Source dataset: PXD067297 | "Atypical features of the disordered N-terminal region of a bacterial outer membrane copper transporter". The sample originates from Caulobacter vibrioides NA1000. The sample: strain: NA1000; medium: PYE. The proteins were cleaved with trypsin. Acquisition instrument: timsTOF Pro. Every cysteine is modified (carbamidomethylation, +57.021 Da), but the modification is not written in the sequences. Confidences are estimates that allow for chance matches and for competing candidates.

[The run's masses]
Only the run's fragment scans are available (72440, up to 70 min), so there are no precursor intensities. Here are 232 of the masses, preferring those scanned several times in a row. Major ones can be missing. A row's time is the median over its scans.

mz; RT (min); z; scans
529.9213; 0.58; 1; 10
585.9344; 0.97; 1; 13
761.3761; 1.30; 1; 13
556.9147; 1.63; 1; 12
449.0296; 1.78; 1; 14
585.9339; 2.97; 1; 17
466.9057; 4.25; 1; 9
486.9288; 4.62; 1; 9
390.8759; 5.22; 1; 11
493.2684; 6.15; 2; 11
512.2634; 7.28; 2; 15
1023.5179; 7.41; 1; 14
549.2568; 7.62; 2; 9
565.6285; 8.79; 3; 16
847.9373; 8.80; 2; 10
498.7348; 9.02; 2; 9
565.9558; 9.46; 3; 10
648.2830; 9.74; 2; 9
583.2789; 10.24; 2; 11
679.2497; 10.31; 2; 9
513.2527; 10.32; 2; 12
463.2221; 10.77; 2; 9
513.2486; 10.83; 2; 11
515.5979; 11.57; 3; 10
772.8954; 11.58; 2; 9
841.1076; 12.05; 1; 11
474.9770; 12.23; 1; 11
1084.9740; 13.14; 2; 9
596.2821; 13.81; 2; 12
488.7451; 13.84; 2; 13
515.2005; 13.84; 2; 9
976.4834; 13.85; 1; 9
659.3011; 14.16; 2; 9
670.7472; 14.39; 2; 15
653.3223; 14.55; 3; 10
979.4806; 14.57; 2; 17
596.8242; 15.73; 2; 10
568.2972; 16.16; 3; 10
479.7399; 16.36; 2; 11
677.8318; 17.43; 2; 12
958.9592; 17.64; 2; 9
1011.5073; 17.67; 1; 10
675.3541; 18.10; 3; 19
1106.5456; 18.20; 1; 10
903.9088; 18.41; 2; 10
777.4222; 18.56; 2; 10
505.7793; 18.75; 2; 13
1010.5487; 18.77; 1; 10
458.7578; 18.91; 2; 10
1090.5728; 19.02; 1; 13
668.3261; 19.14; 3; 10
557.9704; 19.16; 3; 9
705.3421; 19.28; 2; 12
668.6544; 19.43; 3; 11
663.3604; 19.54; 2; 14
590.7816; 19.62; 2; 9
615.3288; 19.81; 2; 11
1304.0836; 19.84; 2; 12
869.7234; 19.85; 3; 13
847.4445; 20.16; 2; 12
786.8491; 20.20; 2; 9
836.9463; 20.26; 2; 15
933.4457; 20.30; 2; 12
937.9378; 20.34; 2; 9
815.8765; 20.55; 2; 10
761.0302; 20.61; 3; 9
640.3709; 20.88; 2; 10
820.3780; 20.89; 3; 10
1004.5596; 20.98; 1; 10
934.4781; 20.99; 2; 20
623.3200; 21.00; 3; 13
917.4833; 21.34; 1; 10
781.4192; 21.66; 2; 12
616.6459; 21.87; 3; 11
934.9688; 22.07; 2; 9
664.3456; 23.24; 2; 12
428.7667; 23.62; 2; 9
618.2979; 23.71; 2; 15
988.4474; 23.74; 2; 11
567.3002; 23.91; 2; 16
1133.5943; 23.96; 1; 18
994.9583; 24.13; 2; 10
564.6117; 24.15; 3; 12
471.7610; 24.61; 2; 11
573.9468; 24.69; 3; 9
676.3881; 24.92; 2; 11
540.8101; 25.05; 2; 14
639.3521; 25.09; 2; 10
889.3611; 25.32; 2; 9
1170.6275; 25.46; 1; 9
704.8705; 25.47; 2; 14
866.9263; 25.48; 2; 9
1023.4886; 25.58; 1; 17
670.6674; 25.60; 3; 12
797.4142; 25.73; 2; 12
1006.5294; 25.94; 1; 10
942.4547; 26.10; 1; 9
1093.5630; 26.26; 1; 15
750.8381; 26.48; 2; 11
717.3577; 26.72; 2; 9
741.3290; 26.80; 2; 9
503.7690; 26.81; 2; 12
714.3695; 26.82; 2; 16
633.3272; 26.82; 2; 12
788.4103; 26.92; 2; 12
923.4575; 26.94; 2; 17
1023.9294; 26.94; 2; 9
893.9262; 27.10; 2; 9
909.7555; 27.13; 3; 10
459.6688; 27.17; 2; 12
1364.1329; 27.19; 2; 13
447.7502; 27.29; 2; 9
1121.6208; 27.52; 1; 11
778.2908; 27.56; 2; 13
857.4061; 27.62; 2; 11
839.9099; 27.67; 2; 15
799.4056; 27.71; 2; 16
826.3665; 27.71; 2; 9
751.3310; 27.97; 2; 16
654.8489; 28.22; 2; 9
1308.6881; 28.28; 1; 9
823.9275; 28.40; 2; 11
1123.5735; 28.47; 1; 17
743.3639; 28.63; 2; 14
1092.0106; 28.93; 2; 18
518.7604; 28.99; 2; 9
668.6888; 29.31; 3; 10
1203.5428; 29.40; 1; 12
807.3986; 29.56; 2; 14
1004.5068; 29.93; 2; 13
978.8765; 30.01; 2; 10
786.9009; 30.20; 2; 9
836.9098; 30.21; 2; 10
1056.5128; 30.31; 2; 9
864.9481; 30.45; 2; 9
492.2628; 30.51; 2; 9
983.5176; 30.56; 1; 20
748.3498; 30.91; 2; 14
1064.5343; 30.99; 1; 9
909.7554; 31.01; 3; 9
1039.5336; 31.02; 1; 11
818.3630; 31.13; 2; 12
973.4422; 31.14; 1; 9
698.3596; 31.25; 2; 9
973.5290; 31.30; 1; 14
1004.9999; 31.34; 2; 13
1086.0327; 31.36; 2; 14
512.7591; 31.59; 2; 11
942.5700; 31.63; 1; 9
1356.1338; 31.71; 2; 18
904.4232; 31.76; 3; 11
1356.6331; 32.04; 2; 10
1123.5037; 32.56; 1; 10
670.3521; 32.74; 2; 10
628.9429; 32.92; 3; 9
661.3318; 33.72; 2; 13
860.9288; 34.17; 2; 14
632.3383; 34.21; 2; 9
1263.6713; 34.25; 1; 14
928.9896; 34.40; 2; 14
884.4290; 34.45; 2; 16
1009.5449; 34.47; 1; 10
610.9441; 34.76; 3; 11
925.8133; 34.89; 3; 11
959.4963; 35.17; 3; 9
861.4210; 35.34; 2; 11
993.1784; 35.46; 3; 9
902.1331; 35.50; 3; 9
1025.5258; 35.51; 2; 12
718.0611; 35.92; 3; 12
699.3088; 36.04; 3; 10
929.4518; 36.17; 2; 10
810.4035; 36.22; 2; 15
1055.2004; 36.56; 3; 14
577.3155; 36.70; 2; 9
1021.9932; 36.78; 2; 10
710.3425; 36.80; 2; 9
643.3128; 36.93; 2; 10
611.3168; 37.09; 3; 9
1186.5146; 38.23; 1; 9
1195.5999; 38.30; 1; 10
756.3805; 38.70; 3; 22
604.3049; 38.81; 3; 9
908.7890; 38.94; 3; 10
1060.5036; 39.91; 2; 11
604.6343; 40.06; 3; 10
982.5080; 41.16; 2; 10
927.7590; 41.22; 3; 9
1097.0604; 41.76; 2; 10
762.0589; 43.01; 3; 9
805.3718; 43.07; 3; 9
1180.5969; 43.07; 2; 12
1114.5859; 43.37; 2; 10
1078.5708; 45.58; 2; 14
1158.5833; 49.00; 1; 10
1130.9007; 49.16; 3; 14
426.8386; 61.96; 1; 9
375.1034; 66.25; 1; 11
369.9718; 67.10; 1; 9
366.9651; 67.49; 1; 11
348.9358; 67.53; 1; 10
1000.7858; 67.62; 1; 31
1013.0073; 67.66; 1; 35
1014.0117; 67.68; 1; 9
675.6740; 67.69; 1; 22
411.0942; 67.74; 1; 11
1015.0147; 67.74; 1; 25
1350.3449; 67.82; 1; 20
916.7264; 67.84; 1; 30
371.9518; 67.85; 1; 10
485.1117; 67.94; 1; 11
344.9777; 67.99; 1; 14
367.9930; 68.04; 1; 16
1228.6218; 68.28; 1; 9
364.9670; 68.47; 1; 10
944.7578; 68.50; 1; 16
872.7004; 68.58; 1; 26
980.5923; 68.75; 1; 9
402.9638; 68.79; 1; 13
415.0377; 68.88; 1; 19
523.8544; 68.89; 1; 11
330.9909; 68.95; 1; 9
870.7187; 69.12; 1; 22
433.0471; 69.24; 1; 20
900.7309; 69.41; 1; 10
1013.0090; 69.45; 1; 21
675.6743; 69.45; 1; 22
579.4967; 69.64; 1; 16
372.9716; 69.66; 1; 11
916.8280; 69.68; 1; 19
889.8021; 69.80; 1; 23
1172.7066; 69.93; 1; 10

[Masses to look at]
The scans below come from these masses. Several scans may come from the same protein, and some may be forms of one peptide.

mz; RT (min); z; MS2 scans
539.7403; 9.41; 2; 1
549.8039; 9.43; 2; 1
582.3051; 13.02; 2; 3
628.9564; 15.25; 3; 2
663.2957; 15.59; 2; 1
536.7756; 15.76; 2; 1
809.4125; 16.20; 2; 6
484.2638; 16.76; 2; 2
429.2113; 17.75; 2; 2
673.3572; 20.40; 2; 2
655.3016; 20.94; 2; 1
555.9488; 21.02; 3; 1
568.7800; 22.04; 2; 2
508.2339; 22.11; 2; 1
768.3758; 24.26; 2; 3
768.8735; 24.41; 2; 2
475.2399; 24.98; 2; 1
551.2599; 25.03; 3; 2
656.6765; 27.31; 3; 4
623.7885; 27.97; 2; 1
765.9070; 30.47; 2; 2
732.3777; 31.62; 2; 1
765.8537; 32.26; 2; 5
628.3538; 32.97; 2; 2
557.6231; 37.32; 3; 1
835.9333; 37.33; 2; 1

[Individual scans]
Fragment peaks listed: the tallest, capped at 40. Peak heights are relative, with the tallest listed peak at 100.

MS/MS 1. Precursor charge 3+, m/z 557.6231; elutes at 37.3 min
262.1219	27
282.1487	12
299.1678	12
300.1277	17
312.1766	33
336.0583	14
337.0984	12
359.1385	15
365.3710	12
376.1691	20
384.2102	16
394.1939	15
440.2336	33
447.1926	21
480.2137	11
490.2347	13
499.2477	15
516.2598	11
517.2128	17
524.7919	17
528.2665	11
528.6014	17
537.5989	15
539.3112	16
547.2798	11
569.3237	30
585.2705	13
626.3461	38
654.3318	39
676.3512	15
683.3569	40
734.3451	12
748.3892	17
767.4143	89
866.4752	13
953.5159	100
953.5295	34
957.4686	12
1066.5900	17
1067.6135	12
Ions assigned:
312.1766	y2 +HR
440.2336	y3 +Q
539.3112	y4 +V
654.3318	y5 +D
767.4143	y6 +L
384.2102	y6^2
866.4752	y7 +V
953.5159	y8 +S
1066.5900	y9 +L
569.3237	y10^2 +A
626.3461	y11^2 +N
683.3569	y12^2 +N
524.7919	y9-18^2
748.3892	y13-17^2
517.2128	b5-17
299.1678	internal NAL
300.1277	internal NNA
Peptide matches:
  ASFNNALSVLDVQHR (prob. 99%)

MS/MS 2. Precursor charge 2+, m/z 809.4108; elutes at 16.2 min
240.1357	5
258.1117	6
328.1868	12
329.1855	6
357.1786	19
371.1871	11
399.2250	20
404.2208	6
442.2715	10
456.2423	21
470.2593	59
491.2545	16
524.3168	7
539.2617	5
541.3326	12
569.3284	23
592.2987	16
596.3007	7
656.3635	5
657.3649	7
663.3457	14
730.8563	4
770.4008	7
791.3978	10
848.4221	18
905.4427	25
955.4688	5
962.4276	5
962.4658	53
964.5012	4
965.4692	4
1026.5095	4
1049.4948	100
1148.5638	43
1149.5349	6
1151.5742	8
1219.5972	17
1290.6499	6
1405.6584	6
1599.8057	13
Ions assigned:
404.2208	y3 +TQR
491.2545	y4 +S
592.2987	y5 +T
663.3457	y6 +A
791.3978	y7 +Q
848.4221	y8 +G
905.4427	y9 +G
962.4658	y10 +G
1049.4948	y11 +S
1148.5638	y12 +V
1219.5972	y13 +A
1290.6499	y14 +A
1405.6584	y15 +D
328.1868	b3 +VID
399.2250	b4 +A
470.2593	b5 +A
569.3284	b6 +V
656.3635	b7 +S
770.4008	b9 +GG
955.4688	b11 +GQ
1026.5095	b12 +A
541.3326	a6
357.1786	internal DAAV
Peptide matches:
  VIDAAVSGGGQATSTQR (prob. 99%)

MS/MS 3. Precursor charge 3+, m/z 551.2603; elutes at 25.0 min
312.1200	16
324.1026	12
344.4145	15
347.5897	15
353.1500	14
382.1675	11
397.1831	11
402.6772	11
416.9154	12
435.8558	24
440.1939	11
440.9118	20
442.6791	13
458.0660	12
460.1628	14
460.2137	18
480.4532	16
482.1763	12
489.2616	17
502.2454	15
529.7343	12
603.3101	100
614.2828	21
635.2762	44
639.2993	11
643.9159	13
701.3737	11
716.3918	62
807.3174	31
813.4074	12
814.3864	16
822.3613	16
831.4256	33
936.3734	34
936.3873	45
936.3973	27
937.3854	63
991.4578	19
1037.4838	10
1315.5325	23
Ions assigned:
489.2616	y5
603.3101	y6 +N
716.3918	y7 +L
831.4256	y8 +D
635.2762	b7
936.3873	b9 +WD
813.4074	y8-18
814.3864	y8-17
402.6772	b8-17^2
Peptide matches:
  GGYKGDGWDLNGEVGK (prob. 90%)

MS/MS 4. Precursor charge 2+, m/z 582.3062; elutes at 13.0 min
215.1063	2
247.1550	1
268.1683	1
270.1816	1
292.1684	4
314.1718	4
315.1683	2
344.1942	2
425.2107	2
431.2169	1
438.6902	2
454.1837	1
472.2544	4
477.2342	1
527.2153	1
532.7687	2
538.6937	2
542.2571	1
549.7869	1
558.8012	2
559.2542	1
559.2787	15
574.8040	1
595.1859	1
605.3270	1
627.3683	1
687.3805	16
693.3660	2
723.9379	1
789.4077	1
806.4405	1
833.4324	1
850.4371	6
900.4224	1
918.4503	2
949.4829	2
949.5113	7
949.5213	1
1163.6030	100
Ions assigned:
472.2544	y4
559.2787	y5 +S
687.3805	y6 +K
344.1942	y6^2
850.4371	y7 +Y
949.5113	y8 +V
532.7687	y9^2 +D
215.1063	b2 +VD
314.1718	b3 +V
477.2342	b4 +Y
605.3270	b5 +K
789.4077	b7 +SP
918.4503	b8 +E
542.2571	y5-17
1163.6030	p
Peptide matches:
  VDVYKSPEAR (prob. 99%)

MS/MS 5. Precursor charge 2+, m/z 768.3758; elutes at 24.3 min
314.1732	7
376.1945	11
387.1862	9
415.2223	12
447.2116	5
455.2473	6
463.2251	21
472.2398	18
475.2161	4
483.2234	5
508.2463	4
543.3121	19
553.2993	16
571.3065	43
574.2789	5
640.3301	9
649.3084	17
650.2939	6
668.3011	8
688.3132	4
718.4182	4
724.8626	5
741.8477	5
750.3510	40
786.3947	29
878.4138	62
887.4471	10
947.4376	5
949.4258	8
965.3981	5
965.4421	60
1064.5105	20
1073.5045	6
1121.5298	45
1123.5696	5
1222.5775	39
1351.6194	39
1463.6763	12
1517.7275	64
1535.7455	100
Ions assigned:
376.1945	y3 +NSR
463.2251	y4 +S
649.3084	y5 +W
750.3510	y6 +T
878.4138	y7 +Q
965.4421	y8 +S
483.2234	y8^2
1064.5105	y9 +V
1121.5298	y10 +G
1222.5775	y11 +T
1351.6194	y12 +E
314.1732	b3 +ALE
415.2223	b4 +T
472.2398	b5 +G
571.3065	b6 +V
786.3947	b8 +SQ
887.4471	b9 +T
947.4376	y8-18
553.2993	b6-18
640.3301	b7-18
543.3121	a6
1535.7455	p
387.1862	internal ETGV
Peptide matches:
  ALETGVSQTWSNSR (prob. 99%)

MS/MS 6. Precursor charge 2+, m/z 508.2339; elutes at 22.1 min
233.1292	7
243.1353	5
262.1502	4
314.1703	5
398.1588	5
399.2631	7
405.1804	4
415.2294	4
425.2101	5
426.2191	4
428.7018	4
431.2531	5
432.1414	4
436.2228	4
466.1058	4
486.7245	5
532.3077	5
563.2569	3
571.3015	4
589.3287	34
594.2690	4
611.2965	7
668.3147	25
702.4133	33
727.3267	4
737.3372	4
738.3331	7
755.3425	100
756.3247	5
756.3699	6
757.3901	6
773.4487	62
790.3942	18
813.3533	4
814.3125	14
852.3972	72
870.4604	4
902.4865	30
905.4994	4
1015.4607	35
Ions assigned:
262.1502	y2 +SR
425.2101	y3 +Y
611.2965	y4 +W
668.3147	y5 +G
755.3425	y6 +S
852.3972	y7 +P
405.1804	b4
594.2690	y4-17
737.3372	y6-18
738.3331	y6-17
233.1292	a2
1015.4607	p
Peptide matches:
  YPSGWYSR (prob. 99%)
Probable second peptide in the scan: IEALGTGGGIK (2+), giving b2 243.1353, b3 314.1703, y6 532.3077, y7 589.3287, y8 702.4133, y9 773.4487, y10 902.4865

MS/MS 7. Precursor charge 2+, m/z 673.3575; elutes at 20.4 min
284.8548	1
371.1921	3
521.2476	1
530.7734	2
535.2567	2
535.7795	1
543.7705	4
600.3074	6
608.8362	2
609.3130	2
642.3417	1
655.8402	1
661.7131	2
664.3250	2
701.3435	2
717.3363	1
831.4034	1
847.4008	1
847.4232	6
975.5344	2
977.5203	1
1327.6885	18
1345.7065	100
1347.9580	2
Ions assigned:
847.4232	y7
975.5344	y8 +K
608.8362	y11^2 +AGL
371.1921	b4
701.3435	b7 +KSD
543.7705	b10^2 +TFH
600.3074	b11^2 +L
535.2567	b10-17^2
1345.7065	p
Peptide matches:
  EAGLKSDTFHLK (prob. 99%)

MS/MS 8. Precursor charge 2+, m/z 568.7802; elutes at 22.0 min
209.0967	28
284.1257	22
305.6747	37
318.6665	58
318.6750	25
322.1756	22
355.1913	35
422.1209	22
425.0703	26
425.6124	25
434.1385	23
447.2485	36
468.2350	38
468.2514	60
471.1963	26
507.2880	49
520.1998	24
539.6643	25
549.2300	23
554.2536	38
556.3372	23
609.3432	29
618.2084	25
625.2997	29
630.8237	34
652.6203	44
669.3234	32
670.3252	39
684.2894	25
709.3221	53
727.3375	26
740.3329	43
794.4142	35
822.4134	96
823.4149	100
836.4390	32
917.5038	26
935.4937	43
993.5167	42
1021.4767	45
Ions assigned:
669.3234	y6
284.1257	b3 +GEP
468.2514	b5 +IA
822.4134	b8 +PQE
1021.4767	b10 +AQ
554.2536	y5-18
794.4142	a8
823.4149	b8+i
Peptide matches:
  GEPIAPQEAQP (prob. 90%)

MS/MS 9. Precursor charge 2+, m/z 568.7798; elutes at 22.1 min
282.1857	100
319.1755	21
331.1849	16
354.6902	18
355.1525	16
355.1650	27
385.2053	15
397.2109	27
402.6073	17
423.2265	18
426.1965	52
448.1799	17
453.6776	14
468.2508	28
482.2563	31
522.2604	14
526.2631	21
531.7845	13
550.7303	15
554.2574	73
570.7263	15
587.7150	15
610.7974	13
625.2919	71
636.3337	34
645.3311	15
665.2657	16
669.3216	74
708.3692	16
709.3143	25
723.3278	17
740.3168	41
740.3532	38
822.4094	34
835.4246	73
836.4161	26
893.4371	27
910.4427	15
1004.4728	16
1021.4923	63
Same precursor as scan 8 and at about the same time. The peaks in common include scan 8's b5, b8, b10 and y6.
Ions assigned:
669.3216	y6
740.3532	y7 +A
397.2109	b4
468.2508	b5 +A
822.4094	b8 +PQE
893.4371	b9 +A
1021.4923	b10 +Q
426.1965	y4-18
554.2574	y5-18
723.3278	y7-17
835.4246	y8-18
836.4161	y8-17
1004.4728	b10-17
355.1650	internal PQE
636.3337	internal PIAPQE
Peptide matches:
  GEPIAPQEAQP (prob. 99%)

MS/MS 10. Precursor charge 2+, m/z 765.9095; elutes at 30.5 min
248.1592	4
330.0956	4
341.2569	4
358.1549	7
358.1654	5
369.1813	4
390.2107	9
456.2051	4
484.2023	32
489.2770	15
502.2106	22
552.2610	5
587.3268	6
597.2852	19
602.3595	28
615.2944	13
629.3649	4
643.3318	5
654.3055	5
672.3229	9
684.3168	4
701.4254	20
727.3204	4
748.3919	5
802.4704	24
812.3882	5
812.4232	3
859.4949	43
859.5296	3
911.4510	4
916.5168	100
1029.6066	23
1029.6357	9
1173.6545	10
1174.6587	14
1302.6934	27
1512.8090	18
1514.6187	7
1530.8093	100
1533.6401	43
Ions assigned:
390.2107	y3 +NTR
489.2770	y4 +V
602.3595	y5 +I
701.4254	y6 +V
802.4704	y7 +T
859.4949	y8 +G
916.5168	y9 +G
1029.6066	y10 +I
1173.6545	y12 +GS
587.3268	y12^2
1302.6934	y13 +E
358.1654	b3 +IDE
502.2106	b5 +GS
615.2944	b6 +I
672.3229	b7 +G
643.3318	y13-17^2
484.2023	b5-18
597.2852	b6-18
654.3055	b7-18
812.3882	b9-18
911.4510	b10-18
1530.8093	p
1174.6587	y12+i
Peptide matches:
  IDEGSIGGTVIVNTR (prob. 99%)

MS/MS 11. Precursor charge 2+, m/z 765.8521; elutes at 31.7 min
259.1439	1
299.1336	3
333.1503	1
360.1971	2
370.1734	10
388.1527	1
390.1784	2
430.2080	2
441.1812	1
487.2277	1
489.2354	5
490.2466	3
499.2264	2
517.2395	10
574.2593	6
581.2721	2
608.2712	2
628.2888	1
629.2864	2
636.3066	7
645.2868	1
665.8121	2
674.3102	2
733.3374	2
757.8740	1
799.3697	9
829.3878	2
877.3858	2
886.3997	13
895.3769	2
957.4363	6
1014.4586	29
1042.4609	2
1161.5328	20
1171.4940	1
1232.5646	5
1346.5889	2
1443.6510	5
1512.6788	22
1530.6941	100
Ions assigned:
360.1971	y3 +QGR
489.2354	y4 +E
636.3066	y5 +F
799.3697	y6 +Y
886.3997	y7 +S
957.4363	y8 +A
1014.4586	y9 +G
1161.5328	y10 +F
581.2721	y10^2
1232.5646	y11 +A
1346.5889	y12 +N
1443.6510	y13 +P
299.1336	b3 +SPN
370.1734	b4 +A
517.2395	b5 +F
574.2593	b6 +G
645.2868	b7 +A
895.3769	b9 +SY
1042.4609	b10 +F
1171.4940	b11 +E
608.2712	y11-17^2
499.2264	b5-18
877.3858	b9-18
1530.6941	p
390.1784	internal NAFG
430.2080	internal PNAF
487.2277	internal PNAFG
Peptide matches:
  SPNAFGASYFEQGR (prob. 99%)

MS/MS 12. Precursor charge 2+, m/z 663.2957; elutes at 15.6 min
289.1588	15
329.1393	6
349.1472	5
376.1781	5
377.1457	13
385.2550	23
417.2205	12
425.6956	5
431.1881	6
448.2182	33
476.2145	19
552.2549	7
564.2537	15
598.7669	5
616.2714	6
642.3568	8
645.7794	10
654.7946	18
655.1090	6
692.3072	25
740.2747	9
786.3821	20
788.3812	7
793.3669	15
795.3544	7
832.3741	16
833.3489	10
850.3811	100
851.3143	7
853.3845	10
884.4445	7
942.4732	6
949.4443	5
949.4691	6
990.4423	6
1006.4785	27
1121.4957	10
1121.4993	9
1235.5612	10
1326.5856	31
Ions assigned:
289.1588	y2 +NR
417.2205	y3 +Q
564.2537	y4 +M(ox)
692.3072	y5 +Q
793.3669	y6 +T
850.3811	y7 +G
425.6956	y7^2
949.4443	y8 +V
1006.4785	y9 +G
1121.4993	y10 +D
377.1457	b4
476.2145	b5 +V
786.3821	y7-64
832.3741	y7-18
833.3489	y7-17
942.4732	y9-64
552.2549	y10-18^2
616.2714	b7-18
448.2182	a5
654.7946	p-17^2
Peptide matches:
  GFDGVGTQM(ox)QNR (prob. 99%)

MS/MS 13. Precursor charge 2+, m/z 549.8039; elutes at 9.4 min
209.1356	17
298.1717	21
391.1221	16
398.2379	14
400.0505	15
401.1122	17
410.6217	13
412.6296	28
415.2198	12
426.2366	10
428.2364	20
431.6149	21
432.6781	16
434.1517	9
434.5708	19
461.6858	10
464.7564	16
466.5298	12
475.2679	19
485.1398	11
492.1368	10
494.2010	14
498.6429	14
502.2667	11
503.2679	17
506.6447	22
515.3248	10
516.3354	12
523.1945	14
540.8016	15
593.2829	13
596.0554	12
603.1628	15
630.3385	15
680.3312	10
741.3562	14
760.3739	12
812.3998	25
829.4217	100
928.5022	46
Ions assigned:
502.2667	y4
630.3385	y5 +Q
829.4217	y7 +AQ
415.2198	y7^2
928.5022	y8 +V
464.7564	y8^2
741.3562	y6-17
812.3998	y7-17
540.8016	p-18^2
Peptide matches:
  AVVAQQQAQR (prob. 60%)

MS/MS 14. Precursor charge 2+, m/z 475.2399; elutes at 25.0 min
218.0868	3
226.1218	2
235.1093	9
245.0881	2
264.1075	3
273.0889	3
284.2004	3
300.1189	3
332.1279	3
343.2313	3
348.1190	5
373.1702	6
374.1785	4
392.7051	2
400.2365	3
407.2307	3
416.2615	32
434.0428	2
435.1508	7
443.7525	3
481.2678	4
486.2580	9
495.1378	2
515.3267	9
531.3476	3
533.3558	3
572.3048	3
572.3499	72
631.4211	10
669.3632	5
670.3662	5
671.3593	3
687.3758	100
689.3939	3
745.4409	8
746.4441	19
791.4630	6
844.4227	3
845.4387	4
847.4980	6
Ions assigned:
416.2615	y3 +IQR
515.3267	y4 +V
572.3499	y5 +G
687.3758	y6 +D
435.1508	b4
669.3632	y6-18
245.0881	b2-18
235.1093	a2
Peptide matches:
  DFDGVIQR (prob. 99%)

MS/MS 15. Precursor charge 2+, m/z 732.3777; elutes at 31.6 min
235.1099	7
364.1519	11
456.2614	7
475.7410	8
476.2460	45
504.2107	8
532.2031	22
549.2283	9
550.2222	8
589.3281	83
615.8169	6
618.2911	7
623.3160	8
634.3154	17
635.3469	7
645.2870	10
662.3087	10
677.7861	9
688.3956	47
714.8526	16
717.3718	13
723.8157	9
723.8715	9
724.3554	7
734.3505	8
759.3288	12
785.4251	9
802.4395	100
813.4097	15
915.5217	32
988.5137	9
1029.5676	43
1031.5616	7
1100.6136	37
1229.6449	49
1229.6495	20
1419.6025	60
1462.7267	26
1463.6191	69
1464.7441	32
Ions assigned:
476.2460	y4
589.3281	y5 +I
688.3956	y6 +V
802.4395	y7 +N
915.5217	y8 +L
1029.5676	y9 +N
1100.6136	y10 +A
1229.6495	y11 +E
235.1099	b2 +AY
364.1519	b3 +E
549.2283	b5 +AN
662.3087	b6 +L
988.5137	b9 +NVI
785.4251	y7-17
532.2031	b5-17
645.2870	b6-17
759.3288	b7-17
634.3154	a6
723.8715	p-17^2
Peptide matches:
  AYEANLNVIETAR (prob. 99%)

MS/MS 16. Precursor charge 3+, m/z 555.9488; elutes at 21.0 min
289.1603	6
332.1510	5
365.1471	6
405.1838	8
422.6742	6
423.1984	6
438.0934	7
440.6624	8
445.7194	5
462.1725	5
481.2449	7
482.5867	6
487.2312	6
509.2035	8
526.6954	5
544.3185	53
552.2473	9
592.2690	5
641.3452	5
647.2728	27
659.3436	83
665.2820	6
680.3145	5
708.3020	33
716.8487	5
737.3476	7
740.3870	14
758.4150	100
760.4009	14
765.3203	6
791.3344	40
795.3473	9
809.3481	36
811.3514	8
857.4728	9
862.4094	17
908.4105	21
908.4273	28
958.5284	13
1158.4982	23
Ions assigned:
544.3185	y5
659.3436	y6 +D
758.4150	y7 +V
857.4728	y8 +V
958.5284	y9 +T
509.2035	b6
708.3020	b8 +AQ
809.3481	b9 +T
405.1838	b9^2
908.4273	b10 +V
641.3452	y6-18
791.3344	b9-18
737.3476	b16-18^2
Peptide matches:
  GAAHDGAQTVVDANALR (prob. 90%)

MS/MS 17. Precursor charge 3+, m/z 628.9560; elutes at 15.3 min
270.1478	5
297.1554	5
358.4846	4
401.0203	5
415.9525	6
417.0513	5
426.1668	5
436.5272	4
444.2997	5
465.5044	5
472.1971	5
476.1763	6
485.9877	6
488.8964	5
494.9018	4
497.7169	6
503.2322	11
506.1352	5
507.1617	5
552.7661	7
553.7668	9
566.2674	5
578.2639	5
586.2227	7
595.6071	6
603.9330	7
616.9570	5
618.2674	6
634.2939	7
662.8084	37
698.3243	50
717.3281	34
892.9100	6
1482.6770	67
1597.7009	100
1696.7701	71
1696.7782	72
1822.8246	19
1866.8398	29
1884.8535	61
Ions assigned:
717.3281	y7
503.2322	y9^2 +CK
552.7661	y10^2 +V
634.2939	y11^2 +Y
662.8084	y12^2 +G
698.3243	y13^2 +A
1482.6770	y14 +S
1597.7009	y15 +D
1696.7782	y16 +V
618.2674	b7
270.1478	b3-18
472.1971	b5-18
1884.8535	p
297.1554	internal PGAA
Peptide matches:
  TSVDSAGYVCKPGAACNK (prob. 99%)

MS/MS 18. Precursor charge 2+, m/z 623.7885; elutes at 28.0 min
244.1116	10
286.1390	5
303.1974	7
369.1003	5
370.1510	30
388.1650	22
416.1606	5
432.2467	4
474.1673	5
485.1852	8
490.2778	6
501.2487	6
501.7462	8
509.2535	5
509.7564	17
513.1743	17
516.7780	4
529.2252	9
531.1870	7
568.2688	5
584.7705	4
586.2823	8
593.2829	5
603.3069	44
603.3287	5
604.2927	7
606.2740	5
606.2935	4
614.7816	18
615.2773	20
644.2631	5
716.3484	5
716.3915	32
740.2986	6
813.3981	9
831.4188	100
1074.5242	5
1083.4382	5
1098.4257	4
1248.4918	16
Compared with scan 3, this peptide measures about 405.20 Da lighter. Shared peaks include that scan's y6, y7 and y8. Moved by the same mass: that scan's b9 to 531.1870 (b5 here).
Ions assigned:
303.1974	y3 +VGK
432.2467	y4 +E
603.3069	y6 +NG
716.3915	y7 +L
831.4188	y8 +D
509.2535	y9^2 +W
1074.5242	y10 +G
416.1606	b4
531.1870	b5 +D
644.2631	b6 +L
586.2823	y6-17
813.3981	y8-18
513.1743	b5-18
740.2986	b7-18
1083.4382	b11-17
614.7816	p-18^2
615.2773	p-17^2
286.1390	internal GEV
Peptide matches:
  GDGWDLNGEVGK (prob. 99%)

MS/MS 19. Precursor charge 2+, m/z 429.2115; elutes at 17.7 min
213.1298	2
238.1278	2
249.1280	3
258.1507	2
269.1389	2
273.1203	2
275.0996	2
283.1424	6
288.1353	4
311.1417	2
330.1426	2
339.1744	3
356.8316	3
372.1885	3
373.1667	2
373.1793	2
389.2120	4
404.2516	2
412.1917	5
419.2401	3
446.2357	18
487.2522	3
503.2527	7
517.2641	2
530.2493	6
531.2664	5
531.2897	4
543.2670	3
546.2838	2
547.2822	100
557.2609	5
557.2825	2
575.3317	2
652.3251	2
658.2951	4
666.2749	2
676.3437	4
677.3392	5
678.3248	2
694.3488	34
Ions assigned:
389.2120	y3 +VDR
446.2357	y4 +G
547.2822	y5 +T
694.3488	y6 +F
311.1417	b2 +YF
412.1917	b3 +T
273.1203	y2-17
372.1885	y3-17
530.2493	y5-17
676.3437	y6-18
283.1424	a2
Peptide matches:
  YFTGVDR (prob. 99%)

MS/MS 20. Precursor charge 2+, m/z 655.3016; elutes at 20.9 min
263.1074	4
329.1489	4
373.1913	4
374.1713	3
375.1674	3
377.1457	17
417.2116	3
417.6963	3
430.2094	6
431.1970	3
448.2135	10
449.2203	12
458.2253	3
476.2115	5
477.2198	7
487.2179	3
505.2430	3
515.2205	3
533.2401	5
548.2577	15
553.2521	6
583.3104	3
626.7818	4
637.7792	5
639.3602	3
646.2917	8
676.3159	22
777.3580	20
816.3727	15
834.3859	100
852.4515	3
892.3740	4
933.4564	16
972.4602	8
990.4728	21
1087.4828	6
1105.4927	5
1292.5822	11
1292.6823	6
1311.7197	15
Against scan 12, the neutral mass is about 15.99 Da lighter. Shared peaks include that scan's b4, b5 and y3. Moved by the same mass, divided by the ion's charge: that scan's y4 to 548.2577, y5 to 676.3159, y7 to 834.3859, y7^2 to 417.6963, y8 to 933.4564.
Ions assigned:
417.2116	y3 +QNR
548.2577	y4 +M
676.3159	y5 +Q
777.3580	y6 +T
834.3859	y7 +G
417.6963	y7^2
933.4564	y8 +V
990.4728	y9 +G
1105.4927	y10 +D
553.2521	y10^2
626.7818	y11^2 +F
377.1457	b4
476.2115	b5 +V
533.2401	b6 +G
816.3727	y7-18
458.2253	y8-18^2
972.4602	y9-18
1087.4828	y10-18
515.2205	b6-18
448.2135	a5
646.2917	p-18^2
Peptide matches:
  GFDGVGTQMQNR (prob. 99%)

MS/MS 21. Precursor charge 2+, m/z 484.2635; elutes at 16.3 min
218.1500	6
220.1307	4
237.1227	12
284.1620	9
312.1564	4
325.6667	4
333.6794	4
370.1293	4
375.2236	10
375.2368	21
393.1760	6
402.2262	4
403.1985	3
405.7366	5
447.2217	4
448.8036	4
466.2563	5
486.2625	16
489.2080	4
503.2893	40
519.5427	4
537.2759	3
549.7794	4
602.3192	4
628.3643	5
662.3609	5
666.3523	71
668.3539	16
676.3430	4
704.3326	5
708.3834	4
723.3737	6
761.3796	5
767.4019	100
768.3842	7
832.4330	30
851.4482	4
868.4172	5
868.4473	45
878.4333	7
Ions assigned:
375.2368	y3 +ISR
503.2893	y4 +Q
666.3523	y5 +Y
333.6794	y5^2
767.4019	y6 +T
868.4473	y7 +T
486.2625	y4-17
284.1620	b3-18
447.2217	b4-18
393.1760	internal TYQ
Peptide matches:
  VTTYQISR (prob. 99%)

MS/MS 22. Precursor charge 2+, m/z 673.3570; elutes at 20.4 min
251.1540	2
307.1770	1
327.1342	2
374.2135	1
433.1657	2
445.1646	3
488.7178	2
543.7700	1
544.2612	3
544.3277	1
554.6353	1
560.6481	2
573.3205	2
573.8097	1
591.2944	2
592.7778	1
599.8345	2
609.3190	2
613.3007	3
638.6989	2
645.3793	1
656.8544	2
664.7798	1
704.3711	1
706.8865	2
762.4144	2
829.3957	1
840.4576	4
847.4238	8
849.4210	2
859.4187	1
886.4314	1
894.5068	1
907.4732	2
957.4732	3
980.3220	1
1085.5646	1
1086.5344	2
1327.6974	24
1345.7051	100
Ions assigned:
544.3277	y4
645.3793	y5 +T
847.4238	y7 +SD
573.3205	y10^2 +GLK
1086.5344	b10
543.7700	b10^2
599.8345	y11-18^2
591.2944	b11-18^2
Peptide matches:
  EAGLKSDTFHLK (prob. 90%)

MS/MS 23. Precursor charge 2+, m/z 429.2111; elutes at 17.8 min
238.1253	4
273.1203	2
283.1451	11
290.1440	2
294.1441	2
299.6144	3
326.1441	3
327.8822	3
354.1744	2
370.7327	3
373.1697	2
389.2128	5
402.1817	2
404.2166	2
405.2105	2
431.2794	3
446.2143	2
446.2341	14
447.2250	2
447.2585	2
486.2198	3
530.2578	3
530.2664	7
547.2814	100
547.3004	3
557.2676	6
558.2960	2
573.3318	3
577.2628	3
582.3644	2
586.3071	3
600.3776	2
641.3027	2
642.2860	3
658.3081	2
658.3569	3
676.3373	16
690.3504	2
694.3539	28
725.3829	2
The same precursor as scan 19 and at about the same time. Shared peaks include scan 19's y3, y4, y5 and y6.
Ions assigned:
290.1440	y2 +DR
389.2128	y3 +V
446.2341	y4 +G
547.2814	y5 +T
694.3539	y6 +F
273.1203	y2-17
530.2578	y5-17
676.3373	y6-18
283.1451	a2
373.1697	internal TGVD
405.2105	internal FTGV
Peptide matches:
  YFTGVDR (prob. 99%)

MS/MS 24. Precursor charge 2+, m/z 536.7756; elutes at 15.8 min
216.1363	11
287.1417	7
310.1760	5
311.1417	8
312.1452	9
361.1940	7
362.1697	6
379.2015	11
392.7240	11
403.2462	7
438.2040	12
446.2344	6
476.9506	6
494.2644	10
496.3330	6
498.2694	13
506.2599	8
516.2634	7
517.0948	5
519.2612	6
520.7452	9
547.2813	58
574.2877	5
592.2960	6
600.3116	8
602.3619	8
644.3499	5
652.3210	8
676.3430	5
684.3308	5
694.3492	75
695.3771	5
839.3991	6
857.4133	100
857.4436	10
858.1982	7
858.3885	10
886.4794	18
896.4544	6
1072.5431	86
Compared with scan 19, the neutral mass is about 215.13 Da heavier. Shared peaks include that scan's y4, y5 and y6.
Ions assigned:
446.2344	y4
547.2813	y5 +T
694.3492	y6 +F
857.4133	y7 +Y
216.1363	b2 +SK
684.3308	b6
676.3430	y6-18
839.3991	y7-18
362.1697	b3-17
1072.5431	p
Peptide matches:
  SKYFTGVDR (prob. 99%)

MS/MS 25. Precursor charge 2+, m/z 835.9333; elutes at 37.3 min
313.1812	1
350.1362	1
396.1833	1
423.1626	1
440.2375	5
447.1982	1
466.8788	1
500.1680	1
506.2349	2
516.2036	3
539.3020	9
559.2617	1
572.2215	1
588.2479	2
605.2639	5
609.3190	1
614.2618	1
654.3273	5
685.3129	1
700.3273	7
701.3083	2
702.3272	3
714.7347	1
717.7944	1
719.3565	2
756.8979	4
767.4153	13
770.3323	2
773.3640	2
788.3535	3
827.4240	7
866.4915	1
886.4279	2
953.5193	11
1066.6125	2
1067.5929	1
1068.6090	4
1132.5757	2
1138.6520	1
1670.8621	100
Same neutral mass as scan 1, in a different charge state and at about the same time. Recurring here: scan 1's y3, y4, y5, y6, y7, y8 and y9.
Ions assigned:
440.2375	y3 +QHR
539.3020	y4 +V
654.3273	y5 +D
767.4153	y6 +L
866.4915	y7 +V
953.5193	y8 +S
1066.6125	y9 +L
756.8979	y13^2
605.2639	b6
1132.5757	b11
588.2479	b6-17
788.3535	b8-17
886.4279	b9-18
827.4240	p-17^2
1670.8621	p
447.1982	internal FNNA
Peptide matches:
  ASFNNALSVLDVQHR (prob. 99%)

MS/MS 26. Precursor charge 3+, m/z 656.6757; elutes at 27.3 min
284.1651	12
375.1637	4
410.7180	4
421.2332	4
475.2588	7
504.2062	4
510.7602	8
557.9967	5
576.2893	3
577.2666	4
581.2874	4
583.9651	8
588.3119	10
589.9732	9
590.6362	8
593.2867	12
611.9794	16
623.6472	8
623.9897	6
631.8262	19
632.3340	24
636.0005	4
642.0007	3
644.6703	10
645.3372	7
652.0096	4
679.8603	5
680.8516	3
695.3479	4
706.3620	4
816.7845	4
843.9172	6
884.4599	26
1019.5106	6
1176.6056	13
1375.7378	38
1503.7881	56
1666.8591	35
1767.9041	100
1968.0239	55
Compared with scan 21, the neutral mass is about 1000.49 Da heavier. Shifted by that mass: scan 21's y3 to 1375.7378 (y13 here), y4 to 1503.7881 (y14 here), y5 to 1666.8591 (y15 here), y6 to 1767.9041 (y16 here).
Ions assigned:
1019.5106	y10
588.3119	y11^2 +R
631.8262	y12^2 +S
1375.7378	y13 +I
1503.7881	y14 +Q
1666.8591	y15 +Y
1767.9041	y16 +T
884.4599	y16^2
589.9732	y16^3
593.2867	b5
475.2588	b8^2 +ISR
679.8603	y13-17^2
284.1651	b3-18
1176.6056	b10-17
645.3372	b11-18^2
680.8516	b12-18^2
1968.0239	p
Peptide matches:
  VTTYQISRPFNAGSAEVK (prob. 90%)

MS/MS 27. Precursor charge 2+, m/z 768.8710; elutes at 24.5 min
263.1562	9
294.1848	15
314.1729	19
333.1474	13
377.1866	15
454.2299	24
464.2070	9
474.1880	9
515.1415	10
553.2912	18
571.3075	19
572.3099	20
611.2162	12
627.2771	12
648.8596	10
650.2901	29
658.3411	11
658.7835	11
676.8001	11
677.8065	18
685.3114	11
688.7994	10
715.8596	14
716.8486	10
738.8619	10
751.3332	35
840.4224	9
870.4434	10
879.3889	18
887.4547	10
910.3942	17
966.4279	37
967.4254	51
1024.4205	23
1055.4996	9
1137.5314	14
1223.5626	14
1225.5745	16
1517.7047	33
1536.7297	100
Relative to scan 5, the neutral mass is about 0.99 Da heavier. Recurring here: scan 5's b3, b6 and b9. Moved by the same mass: scan 5's y4 to 464.2070, y5 to 650.2901, y6 to 751.3332, y7 to 879.3889, y8 to 966.4279.
Ions assigned:
464.2070	y4
650.2901	y5 +W
751.3332	y6 +T
879.3889	y7 +Q
966.4279	y8 +S
1223.5626	y11 +TGV
676.8001	y12^2 +E
314.1729	b3 +ALE
571.3075	b6 +TGV
658.3411	b7 +S
887.4547	b9 +QT
454.2299	b5-18
553.2912	b6-18
1055.4996	b10-18
1536.7297	p
Peptide matches:
  ALETGVSQTWSN(deam)SR (prob. 90%)

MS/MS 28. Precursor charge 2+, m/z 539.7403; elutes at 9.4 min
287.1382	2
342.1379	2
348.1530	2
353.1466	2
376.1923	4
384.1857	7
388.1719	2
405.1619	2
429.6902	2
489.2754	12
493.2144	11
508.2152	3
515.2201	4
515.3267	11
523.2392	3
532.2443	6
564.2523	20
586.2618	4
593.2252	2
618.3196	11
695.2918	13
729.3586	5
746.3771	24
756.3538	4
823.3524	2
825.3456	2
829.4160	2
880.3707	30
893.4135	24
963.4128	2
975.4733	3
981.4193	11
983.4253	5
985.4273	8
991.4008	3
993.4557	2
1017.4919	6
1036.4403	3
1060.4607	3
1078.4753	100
Ions assigned:
493.2144	y4
564.2523	y5 +A
695.2918	y6 +M
348.1530	y6^2
823.3524	y7 +Q
880.3707	y8 +G
981.4193	y9 +T
384.1857	b4
515.2201	b5 +M
586.2618	b6 +A
963.4128	y9-18
1078.4753	p
Peptide matches:
  PTGQMAASCR (prob. 99%)

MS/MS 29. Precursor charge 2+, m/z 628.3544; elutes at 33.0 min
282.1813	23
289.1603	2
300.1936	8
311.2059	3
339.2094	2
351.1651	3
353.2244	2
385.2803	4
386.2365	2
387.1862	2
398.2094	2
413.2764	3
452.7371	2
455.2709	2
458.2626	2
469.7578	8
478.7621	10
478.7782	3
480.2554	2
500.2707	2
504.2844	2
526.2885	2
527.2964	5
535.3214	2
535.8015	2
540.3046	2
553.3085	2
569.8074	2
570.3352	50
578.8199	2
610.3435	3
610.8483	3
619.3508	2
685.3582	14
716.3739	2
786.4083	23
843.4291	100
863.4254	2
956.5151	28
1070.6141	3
Ions assigned:
289.1603	y2 +NR
570.3352	y5 +PAL
685.3582	y6 +D
786.4083	y7 +T
843.4291	y8 +G
956.5151	y9 +L
478.7621	y9^2
578.8199	y11^2 +SI
300.1936	b3 +VSI
413.2764	b4 +L
455.2709	y4-18
553.3085	y5-17
469.7578	y9-18^2
569.8074	y11-18^2
282.1813	b3-18
385.2803	a4
619.3508	p-18^2
387.1862	internal LGTD
Peptide matches:
  VSILGTDPALNR (prob. 99%)

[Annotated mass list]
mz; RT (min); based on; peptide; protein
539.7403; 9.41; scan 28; PTGQMAASCR; 17 kDa surface antigen (A0A0H3C5P3)
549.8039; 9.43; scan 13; AVVAQQQAQR (uncertain); Nickel/cobalt transporter regulator (A0A0H3C9T6), if the peptide is right
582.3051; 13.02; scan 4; VDVYKSPEAR; nagA
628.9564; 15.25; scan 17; TSVDSAGYVCKPGAACNK; nagA
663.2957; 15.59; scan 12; GFDGVGTQM(ox)QNR; nagA
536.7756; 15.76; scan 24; SKYFTGVDR; nagA
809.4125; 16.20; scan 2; VIDAAVSGGGQATSTQR; 17 kDa surface antigen (A0A0H3C5P3)
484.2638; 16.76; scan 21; VTTYQISR; nagA
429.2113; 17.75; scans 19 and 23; YFTGVDR; nagA
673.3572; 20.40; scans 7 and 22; EAGLKSDTFHLK; nagA
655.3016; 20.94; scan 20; GFDGVGTQMQNR; nagA
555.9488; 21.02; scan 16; GAAHDGAQTVVDANALR; PspA/IM30 family regulatory protein (A0A0H3CC43)
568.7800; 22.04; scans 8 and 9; GEPIAPQEAQP; Glucosyltransferase (A0A0H3C602)
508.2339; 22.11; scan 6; YPSGWYSR; Nickel/cobalt transporter regulator (A0A0H3C9T6)
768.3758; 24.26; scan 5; ALETGVSQTWSNSR; 17 kDa surface antigen (A0A0H3C5P3)
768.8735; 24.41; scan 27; ALETGVSQTWSN(deam)SR; 17 kDa surface antigen (A0A0H3C5P3)
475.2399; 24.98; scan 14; DFDGVIQR; nagA
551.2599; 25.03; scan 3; GGYKGDGWDLNGEVGK; nagA
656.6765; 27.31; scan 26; VTTYQISRPFNAGSAEVK; nagA
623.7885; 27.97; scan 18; GDGWDLNGEVGK; nagA
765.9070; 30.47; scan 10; IDEGSIGGTVIVNTR; nagA
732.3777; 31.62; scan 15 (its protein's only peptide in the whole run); AYEANLNVIETAR; flgC (rests on one peptide)
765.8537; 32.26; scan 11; SPNAFGASYFEQGR; nagA
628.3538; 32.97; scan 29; VSILGTDPALNR; nagA
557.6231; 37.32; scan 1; ASFNNALSVLDVQHR; nagA
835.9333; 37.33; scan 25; ASFNNALSVLDVQHR; nagA

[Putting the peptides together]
- Scans 1, 3, 4, 7, 10, 11, 12, 14, 17, 18, 19, 20, 21, 22, 23, 24, 25, 26 and 29: 15 peptides of N-acetyl-glucosamine/N-acetyl-chitin oligosaccharide outer membrane transporter nagA (nagA, A0A0H3C6W8). These scans cover residues 97-108, 144-168, 271-284, 348-390, 467-474, 517-528, 599-616, 736-753 and 815-823 of its 889 residues.
- Scans 2, 5, 27 and 28: 3 peptides of 17 kDa surface antigen (CCNA_00359, A0A0H3C5P3). These scans cover residues 109-122 and 223-249 of its 265 residues.